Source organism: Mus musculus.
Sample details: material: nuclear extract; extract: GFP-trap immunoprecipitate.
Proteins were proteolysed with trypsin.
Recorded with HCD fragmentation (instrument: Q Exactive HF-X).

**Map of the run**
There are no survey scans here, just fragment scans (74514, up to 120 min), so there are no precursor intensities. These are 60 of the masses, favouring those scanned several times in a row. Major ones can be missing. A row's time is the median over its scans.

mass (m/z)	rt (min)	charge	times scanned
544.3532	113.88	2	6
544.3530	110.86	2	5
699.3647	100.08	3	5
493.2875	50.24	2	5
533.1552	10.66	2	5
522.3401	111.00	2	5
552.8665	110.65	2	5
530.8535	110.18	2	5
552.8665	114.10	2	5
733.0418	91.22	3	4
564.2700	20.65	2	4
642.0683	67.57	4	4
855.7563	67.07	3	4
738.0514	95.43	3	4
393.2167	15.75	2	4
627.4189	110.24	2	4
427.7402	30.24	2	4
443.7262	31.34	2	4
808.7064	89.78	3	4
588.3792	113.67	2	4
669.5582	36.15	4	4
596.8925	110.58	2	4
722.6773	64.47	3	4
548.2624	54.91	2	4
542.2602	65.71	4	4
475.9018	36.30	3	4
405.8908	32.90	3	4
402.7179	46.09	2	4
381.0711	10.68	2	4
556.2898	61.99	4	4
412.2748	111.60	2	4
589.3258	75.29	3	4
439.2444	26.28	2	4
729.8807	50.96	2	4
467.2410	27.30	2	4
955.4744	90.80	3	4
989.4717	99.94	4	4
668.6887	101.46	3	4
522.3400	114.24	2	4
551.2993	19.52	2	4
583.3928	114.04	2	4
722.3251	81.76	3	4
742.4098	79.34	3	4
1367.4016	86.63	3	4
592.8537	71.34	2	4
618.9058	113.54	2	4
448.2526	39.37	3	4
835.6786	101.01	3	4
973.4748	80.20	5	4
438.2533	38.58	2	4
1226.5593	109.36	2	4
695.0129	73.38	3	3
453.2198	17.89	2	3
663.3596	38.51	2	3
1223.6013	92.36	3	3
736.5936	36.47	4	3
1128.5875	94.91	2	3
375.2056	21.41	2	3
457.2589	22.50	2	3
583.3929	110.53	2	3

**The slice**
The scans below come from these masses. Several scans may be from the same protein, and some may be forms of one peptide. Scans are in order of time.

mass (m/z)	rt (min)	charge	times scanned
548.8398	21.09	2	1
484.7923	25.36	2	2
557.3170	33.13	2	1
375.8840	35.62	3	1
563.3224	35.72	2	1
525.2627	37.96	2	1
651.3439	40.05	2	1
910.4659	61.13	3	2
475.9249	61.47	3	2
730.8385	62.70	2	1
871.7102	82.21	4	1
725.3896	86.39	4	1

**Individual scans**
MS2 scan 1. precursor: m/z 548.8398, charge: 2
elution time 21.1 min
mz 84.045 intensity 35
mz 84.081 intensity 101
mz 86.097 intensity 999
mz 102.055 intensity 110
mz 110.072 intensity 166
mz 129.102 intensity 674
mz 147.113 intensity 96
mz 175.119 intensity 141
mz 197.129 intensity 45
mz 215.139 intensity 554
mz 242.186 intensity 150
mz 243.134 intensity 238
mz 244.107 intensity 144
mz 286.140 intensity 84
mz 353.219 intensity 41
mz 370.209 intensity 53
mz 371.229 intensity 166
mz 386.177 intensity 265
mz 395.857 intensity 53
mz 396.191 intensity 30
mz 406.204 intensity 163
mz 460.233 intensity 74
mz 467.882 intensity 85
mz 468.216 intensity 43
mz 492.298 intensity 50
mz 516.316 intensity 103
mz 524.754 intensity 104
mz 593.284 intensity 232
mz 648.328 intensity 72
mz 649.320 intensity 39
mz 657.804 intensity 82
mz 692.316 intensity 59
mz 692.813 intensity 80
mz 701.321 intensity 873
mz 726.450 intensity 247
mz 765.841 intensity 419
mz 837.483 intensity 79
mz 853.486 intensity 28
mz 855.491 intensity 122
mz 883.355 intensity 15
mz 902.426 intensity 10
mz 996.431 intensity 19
Top hit: LKEPLPSGKK
Chance of being right: 99%
Source protein: Lysine-specific demethylase 5B (Kdm5b, Q80Y84)
Identified fragments: {"imm(E-18)": 84.045, "imm(K-17)": 84.081, "imm(L/I)": 86.097, "imm(E)": 102.055, "y1-18": 129.102, "y1": 147.113, "b2": 242.186, "b3-18": 353.219, "internal-PSGK": 370.209, "b3": 371.229, "y9^2": 492.298, "y5": 516.316, "y7": 726.450, "y8-18": 837.483, "y8": 855.491}

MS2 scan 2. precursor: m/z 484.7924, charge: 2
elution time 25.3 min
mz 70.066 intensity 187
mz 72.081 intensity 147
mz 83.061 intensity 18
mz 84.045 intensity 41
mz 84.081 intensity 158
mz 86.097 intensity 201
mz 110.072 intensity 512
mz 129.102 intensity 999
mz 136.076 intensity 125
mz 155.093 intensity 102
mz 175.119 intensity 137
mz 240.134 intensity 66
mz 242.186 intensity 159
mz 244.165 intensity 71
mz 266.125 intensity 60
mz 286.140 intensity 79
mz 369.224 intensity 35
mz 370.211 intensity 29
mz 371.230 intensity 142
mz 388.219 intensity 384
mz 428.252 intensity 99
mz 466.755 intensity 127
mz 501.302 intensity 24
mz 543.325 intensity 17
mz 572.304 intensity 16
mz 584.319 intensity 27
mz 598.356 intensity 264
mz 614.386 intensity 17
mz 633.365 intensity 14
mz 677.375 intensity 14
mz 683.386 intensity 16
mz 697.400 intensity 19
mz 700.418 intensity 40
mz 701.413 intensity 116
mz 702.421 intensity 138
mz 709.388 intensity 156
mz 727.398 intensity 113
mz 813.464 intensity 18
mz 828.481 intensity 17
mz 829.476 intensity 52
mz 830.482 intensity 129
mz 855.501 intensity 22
Relative to scan 1, this peptide measures about 128.09 Da lighter. The peaks in common include that scan's b2 and b3. Moved by the same mass, divided by the ion's charge: scan 1's y5 to 388.219 (y4 here), y7 to 598.356 (y6 here), y8 to 727.398 (y7 here), y9^2 to 428.252 (y8^2 here).
Top hit: LKEPLPSGK
Chance of being right: 99%
Source protein: Lysine-specific demethylase 5B (Kdm5b, Q80Y84)
Identified fragments: {"imm(P)": 70.066, "imm(E-18)": 84.045, "imm(K-17)": 84.081, "imm(L/I)": 86.097, "y1-18": 129.102, "b2": 242.186, "y4-18": 370.211, "b3": 371.230, "y4": 388.219, "y8^2": 428.252, "y5": 501.302, "y6": 598.356, "y7-18": 709.388, "y7": 727.398, "y8": 855.501}

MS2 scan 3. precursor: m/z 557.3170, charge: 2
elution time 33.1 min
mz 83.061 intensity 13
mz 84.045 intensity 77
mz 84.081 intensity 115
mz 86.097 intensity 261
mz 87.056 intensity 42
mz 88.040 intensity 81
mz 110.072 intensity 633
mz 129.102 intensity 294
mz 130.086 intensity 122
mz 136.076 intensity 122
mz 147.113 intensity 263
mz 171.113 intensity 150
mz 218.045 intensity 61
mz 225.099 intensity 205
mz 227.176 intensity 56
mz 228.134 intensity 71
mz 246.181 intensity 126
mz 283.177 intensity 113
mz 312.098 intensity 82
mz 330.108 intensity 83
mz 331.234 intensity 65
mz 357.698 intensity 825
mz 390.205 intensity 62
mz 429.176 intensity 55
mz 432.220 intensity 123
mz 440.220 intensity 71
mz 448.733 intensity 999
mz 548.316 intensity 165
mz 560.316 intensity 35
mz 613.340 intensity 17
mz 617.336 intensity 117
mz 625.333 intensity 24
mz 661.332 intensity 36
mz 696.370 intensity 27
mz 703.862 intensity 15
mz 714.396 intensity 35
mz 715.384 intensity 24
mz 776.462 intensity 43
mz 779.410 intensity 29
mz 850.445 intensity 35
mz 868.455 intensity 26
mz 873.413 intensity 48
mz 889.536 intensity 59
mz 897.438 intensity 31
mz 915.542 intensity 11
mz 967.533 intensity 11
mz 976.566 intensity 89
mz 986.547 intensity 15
Top hit: HSLSSLATAVK
Chance of being right: 99%
Source protein: Lysine-specific demethylase 5B (Kdm5b, Q80Y84)
Identified fragments: {"imm(K-17)": 84.081, "imm(L/I)": 86.097, "imm(H)": 110.072, "y1-18": 129.102, "y1-17": 130.086, "y1": 147.113, "b2": 225.099, "y2": 246.181, "b8-18^2": 390.205, "parent-18^2": 548.316, "b6": 625.333, "b7": 696.370, "y8": 776.462, "b8-18": 779.410, "b9-18": 850.445, "b9": 868.455, "y9": 889.536, "b10": 967.533, "y10": 976.566}

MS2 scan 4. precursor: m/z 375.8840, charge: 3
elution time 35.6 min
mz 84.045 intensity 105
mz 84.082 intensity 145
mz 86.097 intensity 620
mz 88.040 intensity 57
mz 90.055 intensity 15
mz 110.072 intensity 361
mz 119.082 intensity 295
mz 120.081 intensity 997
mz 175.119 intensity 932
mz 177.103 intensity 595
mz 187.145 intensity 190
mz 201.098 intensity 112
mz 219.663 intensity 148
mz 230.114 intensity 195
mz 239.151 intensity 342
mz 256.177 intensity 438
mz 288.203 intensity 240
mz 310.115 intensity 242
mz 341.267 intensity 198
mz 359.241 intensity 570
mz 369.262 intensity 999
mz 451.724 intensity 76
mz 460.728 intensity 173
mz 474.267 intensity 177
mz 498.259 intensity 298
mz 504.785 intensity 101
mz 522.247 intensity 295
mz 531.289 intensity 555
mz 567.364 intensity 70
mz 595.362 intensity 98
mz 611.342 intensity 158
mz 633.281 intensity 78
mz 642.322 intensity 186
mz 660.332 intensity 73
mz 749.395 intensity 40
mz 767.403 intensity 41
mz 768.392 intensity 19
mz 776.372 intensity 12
Top hit: VRLPEGDALR
Chance of being right: 99%
Source protein: Lysine-specific demethylase 5B (Kdm5b, Q80Y84)
Identified fragments: {"imm(E-18)": 84.045, "imm(L/I)": 86.097, "imm(D)": 88.040, "y1": 175.119, "b2-17": 239.151, "b2": 256.177, "y2": 288.203, "a3": 341.267, "y3": 359.241, "b3": 369.262, "y4": 474.267, "y9-18^2": 504.785, "y5": 531.289, "a5": 567.364, "b5": 595.362, "y6-18": 642.322, "y6": 660.332, "b7-18": 749.395, "b7": 767.403}

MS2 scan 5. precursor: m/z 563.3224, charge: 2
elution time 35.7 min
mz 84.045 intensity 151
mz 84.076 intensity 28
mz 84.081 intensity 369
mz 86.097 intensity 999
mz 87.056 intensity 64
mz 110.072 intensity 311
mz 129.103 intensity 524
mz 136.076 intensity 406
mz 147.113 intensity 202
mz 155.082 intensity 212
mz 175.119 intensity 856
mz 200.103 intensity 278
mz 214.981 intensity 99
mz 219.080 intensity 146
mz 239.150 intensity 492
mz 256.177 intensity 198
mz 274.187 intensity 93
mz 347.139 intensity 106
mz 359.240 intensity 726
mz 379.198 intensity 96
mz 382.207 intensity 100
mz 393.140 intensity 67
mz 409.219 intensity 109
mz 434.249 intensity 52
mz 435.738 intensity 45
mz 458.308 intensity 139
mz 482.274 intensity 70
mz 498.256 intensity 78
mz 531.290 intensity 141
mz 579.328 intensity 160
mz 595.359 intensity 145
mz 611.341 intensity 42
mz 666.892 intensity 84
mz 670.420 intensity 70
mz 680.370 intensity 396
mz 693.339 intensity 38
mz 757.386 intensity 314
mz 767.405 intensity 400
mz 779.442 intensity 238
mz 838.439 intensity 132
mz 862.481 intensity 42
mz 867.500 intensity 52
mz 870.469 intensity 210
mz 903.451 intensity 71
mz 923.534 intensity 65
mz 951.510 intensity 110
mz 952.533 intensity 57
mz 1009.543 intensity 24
The same neutral mass as scan 4, in a different charge state and at about the same time. Recurring here: scan 4's b2, b5, b7, y1, y3 and y5.
Top hit: VRLPEGDALR
Chance of being right: 99%
Source protein: Lysine-specific demethylase 5B (Kdm5b, Q80Y84)
Identified fragments: {"imm(E-18)": 84.045, "imm(L/I)": 86.097, "y1": 175.119, "b2-17": 239.150, "b2": 256.177, "y3": 359.240, "y7^2": 379.198, "y8^2": 435.738, "y5": 531.290, "b5": 595.359, "y7": 757.386, "b7": 767.405, "b8": 838.439, "y8": 870.469, "y9-17": 1009.543}

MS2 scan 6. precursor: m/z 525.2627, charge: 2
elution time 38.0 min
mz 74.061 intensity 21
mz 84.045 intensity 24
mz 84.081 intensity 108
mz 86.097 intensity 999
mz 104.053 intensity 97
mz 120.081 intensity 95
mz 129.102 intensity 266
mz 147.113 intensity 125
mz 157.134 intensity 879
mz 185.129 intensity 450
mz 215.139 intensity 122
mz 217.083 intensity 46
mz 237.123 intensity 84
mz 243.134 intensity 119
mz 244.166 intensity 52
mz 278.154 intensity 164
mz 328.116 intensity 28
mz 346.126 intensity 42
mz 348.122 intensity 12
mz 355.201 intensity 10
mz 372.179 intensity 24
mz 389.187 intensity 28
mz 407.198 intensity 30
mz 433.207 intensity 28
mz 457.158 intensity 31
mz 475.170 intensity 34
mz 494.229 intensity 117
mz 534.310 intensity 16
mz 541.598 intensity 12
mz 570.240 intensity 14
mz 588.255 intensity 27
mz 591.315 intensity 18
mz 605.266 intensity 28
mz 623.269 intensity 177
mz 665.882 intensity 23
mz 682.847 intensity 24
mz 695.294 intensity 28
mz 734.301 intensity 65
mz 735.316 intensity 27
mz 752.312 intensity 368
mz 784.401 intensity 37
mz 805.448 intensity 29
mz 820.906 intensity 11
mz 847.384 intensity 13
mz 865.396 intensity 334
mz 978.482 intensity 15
Top hit: ALIEESEMK
Chance of being right: 99%
Source protein: Lysine-specific demethylase 5B (Kdm5b, Q80Y84)
Identified fragments: {"imm(E-18)": 84.045, "imm(K-17)": 84.081, "imm(L/I)": 86.097, "imm(M)": 104.053, "y1-18": 129.102, "y1": 147.113, "a2": 157.134, "b2": 185.129, "internal-IE-28": 215.139, "internal-ES": 217.083, "internal-IE": 243.134, "y2": 278.154, "internal-EES-18": 328.116, "internal-EES": 346.126, "internal-SEM": 348.122, "internal-IEE": 372.179, "y3-18": 389.187, "y3": 407.198, "y7^2": 433.207, "internal-EESE": 475.170, "y4": 494.229, "y5-18": 605.266, "y5": 623.269, "y6-18": 734.301, "y6": 752.312, "y7-18": 847.384, "y7": 865.396, "y8": 978.482}

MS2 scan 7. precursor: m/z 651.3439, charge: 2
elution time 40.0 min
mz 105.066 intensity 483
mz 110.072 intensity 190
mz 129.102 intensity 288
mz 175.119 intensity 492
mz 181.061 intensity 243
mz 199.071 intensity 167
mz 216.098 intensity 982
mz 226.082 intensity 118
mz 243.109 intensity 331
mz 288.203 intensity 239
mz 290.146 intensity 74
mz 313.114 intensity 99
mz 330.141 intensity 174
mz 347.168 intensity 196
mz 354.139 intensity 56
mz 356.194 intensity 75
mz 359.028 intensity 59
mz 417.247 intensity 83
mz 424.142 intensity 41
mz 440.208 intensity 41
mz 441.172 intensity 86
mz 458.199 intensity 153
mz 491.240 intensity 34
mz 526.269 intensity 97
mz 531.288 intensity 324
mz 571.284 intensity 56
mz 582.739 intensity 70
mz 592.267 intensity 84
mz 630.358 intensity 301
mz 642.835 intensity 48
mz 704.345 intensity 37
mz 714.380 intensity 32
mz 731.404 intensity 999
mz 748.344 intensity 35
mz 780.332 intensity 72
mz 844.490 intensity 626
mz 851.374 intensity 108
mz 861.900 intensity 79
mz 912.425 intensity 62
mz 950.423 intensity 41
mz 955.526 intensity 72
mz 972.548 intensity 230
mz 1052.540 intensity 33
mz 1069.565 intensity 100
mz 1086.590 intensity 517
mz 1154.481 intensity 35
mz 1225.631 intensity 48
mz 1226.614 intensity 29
Top hit: SQNQLTVNELR
Chance of being right: 99%
Source protein: Lysine-specific demethylase 5B (Kdm5b, Q80Y84)
Identified fragments: {"y1": 175.119, "b2-17": 199.071, "b2": 216.098, "internal-QN": 243.109, "y2": 288.203, "b3-17": 313.114, "b3": 330.141, "internal-NQL": 356.194, "y3": 417.247, "b4-17": 441.172, "b4": 458.199, "y4": 531.288, "b5": 571.284, "y5": 630.358, "parent-17^2": 642.835, "y6-17": 714.380, "y6": 731.404, "y7": 844.490, "y8-17": 955.526, "y8": 972.548, "y9-17": 1069.565, "y9": 1086.590}

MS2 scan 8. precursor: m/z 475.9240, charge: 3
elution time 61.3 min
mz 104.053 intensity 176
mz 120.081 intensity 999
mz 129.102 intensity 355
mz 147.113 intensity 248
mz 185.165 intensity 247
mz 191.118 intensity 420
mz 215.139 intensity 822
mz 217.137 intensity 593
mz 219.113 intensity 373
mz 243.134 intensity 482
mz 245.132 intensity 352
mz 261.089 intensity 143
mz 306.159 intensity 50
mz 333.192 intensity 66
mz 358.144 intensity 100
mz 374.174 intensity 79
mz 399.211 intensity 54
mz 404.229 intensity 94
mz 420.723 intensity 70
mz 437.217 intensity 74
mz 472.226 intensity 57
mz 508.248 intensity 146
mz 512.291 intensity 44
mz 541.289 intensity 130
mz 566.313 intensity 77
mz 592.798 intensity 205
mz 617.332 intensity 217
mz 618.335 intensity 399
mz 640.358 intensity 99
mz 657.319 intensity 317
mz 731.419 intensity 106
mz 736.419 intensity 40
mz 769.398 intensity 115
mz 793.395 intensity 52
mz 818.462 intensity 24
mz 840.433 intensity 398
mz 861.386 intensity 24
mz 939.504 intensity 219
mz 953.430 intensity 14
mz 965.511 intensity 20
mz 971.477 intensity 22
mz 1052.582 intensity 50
Top hit: LEMLVAEVHAWK
Chance of being right: 99%
Source protein: Lysine-specific demethylase 5B (Kdm5b, Q80Y84)
Identified fragments: {"imm(M)": 104.053, "y1-18": 129.102, "y1": 147.113, "a2": 215.139, "b2": 243.134, "y2": 333.192, "b3": 374.174, "y3": 404.229, "y7^2": 420.723, "internal-AEVH": 437.217, "y4": 541.289, "y5": 640.358, "y6": 769.398, "y7": 840.433, "y8": 939.504, "y9": 1052.582}

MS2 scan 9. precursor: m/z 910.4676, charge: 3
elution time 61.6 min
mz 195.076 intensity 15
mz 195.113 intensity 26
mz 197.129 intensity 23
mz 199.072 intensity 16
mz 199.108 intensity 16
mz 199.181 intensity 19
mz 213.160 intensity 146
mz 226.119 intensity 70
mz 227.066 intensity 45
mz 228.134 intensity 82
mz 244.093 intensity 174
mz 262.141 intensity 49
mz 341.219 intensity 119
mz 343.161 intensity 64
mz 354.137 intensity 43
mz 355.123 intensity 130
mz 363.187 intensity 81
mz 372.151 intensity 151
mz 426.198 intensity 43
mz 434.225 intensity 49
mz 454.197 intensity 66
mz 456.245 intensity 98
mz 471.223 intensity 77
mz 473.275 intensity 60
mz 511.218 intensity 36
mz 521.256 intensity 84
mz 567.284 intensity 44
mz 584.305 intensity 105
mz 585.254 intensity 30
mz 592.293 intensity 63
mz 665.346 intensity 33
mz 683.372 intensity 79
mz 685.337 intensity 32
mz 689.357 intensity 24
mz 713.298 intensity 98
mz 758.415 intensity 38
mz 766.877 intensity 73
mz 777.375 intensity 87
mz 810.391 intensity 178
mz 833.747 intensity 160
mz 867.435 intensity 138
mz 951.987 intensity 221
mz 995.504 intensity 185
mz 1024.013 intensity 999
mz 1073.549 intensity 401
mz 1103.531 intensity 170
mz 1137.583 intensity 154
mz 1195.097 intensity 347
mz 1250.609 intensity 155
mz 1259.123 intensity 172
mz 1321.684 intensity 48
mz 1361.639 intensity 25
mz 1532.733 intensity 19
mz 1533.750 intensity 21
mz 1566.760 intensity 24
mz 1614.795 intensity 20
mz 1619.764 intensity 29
Top hit: LVQDQVGSGLLSSRWPASAGQASATDK
Chance of being right: 99%
Source protein: Lysine-specific demethylase 5B (Kdm5b, Q80Y84)
Identified fragments: {"b2": 213.160, "internal-VQ": 228.134, "internal-QD": 244.093, "y2": 262.141, "b3": 341.219, "internal-VQD": 343.161, "y3": 363.187, "internal-QDQ": 372.151, "y4": 434.225, "b4": 456.245, "internal-VQDQ": 471.223, "y5": 521.256, "b5-17": 567.284, "b5": 584.305, "y6": 592.293, "b6": 683.372, "y15^2": 766.877, "y8": 777.375, "y16^2": 810.391, "y19^2": 951.987, "y20^2": 995.504, "y21^2": 1024.013, "y22^2": 1073.549, "y12": 1103.531, "y23^2": 1137.583, "y24^2": 1195.097, "y25-17^2": 1250.609, "y25^2": 1259.123, "y15": 1532.733, "y16": 1619.764}

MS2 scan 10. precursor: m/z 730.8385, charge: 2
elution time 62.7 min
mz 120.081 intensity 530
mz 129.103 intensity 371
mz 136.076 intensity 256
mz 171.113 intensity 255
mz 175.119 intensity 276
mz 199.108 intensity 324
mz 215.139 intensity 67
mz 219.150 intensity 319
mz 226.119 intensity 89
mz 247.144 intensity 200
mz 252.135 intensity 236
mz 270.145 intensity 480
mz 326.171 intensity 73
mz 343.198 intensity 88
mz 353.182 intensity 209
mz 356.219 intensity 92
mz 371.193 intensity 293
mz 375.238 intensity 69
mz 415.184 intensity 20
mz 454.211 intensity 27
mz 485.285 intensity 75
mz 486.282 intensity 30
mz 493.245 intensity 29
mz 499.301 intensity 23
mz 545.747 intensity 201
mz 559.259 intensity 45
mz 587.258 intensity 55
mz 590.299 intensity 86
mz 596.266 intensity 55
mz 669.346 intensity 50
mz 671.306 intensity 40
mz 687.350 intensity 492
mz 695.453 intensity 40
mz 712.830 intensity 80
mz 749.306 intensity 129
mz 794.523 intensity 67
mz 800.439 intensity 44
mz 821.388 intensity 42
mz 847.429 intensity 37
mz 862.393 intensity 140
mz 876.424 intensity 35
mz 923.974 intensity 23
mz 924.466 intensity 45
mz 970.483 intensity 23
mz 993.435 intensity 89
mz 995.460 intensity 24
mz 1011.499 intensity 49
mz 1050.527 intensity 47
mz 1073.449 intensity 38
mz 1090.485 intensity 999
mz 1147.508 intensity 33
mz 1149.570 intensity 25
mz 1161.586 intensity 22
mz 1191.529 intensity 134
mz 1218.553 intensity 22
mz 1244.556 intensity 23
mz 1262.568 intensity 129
Top hit: TPATPM(+15.99)IQCE(-18.01)LCR
Chance of being right: 35%
Source protein: Lysine-specific demethylase 5B (Kdm5b, Q80Y84), if the peptide is right
Identified fragments: {"a2": 171.113, "y1": 175.119, "b2": 199.108, "b3-18": 252.135, "b3": 270.145, "a4": 343.198, "b4-18": 353.182, "b4": 371.193, "y9^2": 545.747, "y10^2": 596.266, "y12-18^2": 671.306, "y8": 993.435, "y9-17": 1073.449, "y9": 1090.485, "y10": 1191.529, "y11-18": 1244.556, "y11": 1262.568}

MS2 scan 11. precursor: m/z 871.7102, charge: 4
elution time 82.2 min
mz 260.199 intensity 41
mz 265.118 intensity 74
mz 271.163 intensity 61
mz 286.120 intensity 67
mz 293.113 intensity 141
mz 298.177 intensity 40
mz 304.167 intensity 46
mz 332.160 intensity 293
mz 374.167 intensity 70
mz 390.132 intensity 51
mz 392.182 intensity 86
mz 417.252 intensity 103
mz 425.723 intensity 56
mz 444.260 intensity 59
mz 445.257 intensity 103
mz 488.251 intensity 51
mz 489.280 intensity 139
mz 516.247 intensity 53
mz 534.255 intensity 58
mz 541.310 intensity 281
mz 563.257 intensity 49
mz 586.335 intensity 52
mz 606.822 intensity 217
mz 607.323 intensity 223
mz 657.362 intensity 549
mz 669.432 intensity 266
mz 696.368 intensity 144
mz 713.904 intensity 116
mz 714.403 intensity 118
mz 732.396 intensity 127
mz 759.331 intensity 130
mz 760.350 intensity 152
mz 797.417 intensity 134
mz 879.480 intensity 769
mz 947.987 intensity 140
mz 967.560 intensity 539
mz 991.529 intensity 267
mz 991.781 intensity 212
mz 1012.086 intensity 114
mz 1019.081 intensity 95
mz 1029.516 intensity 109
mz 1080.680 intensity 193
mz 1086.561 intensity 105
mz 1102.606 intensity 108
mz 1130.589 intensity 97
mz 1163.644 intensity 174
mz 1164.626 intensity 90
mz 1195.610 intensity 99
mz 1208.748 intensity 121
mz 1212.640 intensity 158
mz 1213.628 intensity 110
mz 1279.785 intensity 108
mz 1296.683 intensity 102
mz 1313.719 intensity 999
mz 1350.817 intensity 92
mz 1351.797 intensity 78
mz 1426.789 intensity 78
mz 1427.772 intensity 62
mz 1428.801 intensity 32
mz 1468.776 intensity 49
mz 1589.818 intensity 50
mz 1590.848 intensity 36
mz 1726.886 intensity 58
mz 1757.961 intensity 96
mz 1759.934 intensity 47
Top hit: HSLSSLATAVKEMEEIPAYLPNGTVLKDSVQR
Chance of being right: 90%
Source protein: Lysine-specific demethylase 5B (Kdm5b, Q80Y84)
Identified fragments: {"b6-18^2": 304.167, "internal-PAY": 332.160, "internal-EME": 390.132, "b9-18^2": 425.723, "internal-VKEM": 488.251, "y4": 489.280, "b6-18": 607.323, "y12^2": 657.362, "b7": 696.368, "y13^2": 713.904, "y13^2 isotope": 714.403, "y6": 732.396, "b8": 797.417, "y16^2": 879.480, "b18^2": 947.987, "y27^3": 991.529, "b19^2": 1029.516, "y10": 1102.606, "y20^2": 1130.589, "y12-17": 1296.683, "y12": 1313.719, "y13": 1426.789, "b16": 1726.886, "y16": 1757.961}

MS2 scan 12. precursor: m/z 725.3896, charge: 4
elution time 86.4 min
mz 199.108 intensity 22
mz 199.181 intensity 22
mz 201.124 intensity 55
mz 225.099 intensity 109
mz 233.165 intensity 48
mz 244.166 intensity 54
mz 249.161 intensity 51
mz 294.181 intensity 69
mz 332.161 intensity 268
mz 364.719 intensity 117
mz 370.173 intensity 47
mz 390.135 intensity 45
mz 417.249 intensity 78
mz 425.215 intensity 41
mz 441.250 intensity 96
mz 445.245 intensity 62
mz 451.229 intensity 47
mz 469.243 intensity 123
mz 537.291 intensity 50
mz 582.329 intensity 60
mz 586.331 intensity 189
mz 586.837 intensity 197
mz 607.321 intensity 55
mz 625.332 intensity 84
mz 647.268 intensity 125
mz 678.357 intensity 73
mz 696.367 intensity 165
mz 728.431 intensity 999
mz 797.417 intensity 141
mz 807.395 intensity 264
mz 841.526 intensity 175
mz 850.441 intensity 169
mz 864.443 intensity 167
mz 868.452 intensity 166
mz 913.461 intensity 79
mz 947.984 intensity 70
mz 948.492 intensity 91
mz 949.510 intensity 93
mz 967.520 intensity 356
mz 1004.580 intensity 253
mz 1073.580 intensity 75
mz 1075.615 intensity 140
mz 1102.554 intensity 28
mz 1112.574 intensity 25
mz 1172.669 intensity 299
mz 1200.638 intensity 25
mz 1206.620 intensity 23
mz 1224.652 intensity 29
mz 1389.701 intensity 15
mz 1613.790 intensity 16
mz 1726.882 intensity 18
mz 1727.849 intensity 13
Relative to scan 11, the neutral mass is about 585.28 Da lighter. Shared peaks include that scan's b7, b8, b16 and b18^2. Moved by the same mass, divided by the ion's charge: scan 11's y12 to 728.431 (y7 here), y12^2 to 364.719 (y7^2 here), y16 to 1172.669 (y11 here), y16^2 to 586.837 (y11^2 here).
Top hit: HSLSSLATAVKEMEEIPAYLPNGTVLK
Chance of being right: 99%
Source protein: Lysine-specific demethylase 5B (Kdm5b, Q80Y84)
Identified fragments: {"internal-SL": 201.124, "b2": 225.099, "internal-PAY": 332.161, "y7^2": 364.719, "internal-PNGT": 370.173, "internal-EME": 390.135, "b4": 425.215, "internal-IPAY": 445.245, "internal-PNGTV": 469.243, "internal-PNGTVL": 582.329, "y11^2": 586.837, "b6-18": 607.321, "b6": 625.332, "b13^2": 678.357, "b7": 696.367, "y7": 728.431, "b8": 797.417, "b15^2": 807.395, "b9-18": 850.441, "b9": 868.452, "b18^2": 947.984, "b18^2 isotope": 948.492, "b10-18": 949.510, "b10": 967.520, "y9": 1004.580, "y10": 1075.615, "y11": 1172.669, "b12": 1224.652, "b15": 1613.790, "b16": 1726.882}

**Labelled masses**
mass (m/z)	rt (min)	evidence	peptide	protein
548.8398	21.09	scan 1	LKEPLPSGKK	Kdm5b
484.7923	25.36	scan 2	LKEPLPSGK	Kdm5b
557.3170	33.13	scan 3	HSLSSLATAVK	Kdm5b
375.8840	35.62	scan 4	VRLPEGDALR	Kdm5b
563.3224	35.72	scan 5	VRLPEGDALR	Kdm5b
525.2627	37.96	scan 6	ALIEESEMK	Kdm5b
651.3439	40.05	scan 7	SQNQLTVNELR	Kdm5b
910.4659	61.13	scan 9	LVQDQVGSGLLSSRWPASAGQASATDK	Kdm5b
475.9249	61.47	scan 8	LEMLVAEVHAWK	Kdm5b
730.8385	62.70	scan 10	TPATPM(+15.99)IQCE(-18.01)LCR (only a guess)	Kdm5b, if the peptide is right
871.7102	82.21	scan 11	HSLSSLATAVKEMEEIPAYLPNGTVLKDSVQR	Kdm5b
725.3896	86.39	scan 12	HSLSSLATAVKEMEEIPAYLPNGTVLK	Kdm5b

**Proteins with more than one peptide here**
- Scans 1, 2, 3, 4, 5, 6, 7, 8, 9, 11 and 12: 10 peptides of Lysine-specific demethylase 5B (Kdm5b, Q80Y84). These scans cover residues 781-789, 833-843, 985-1016, 1059-1070, 1108-1117, 1244-1253 and 1277-1303 of its 1544 residues. Scan 10 may belong here too.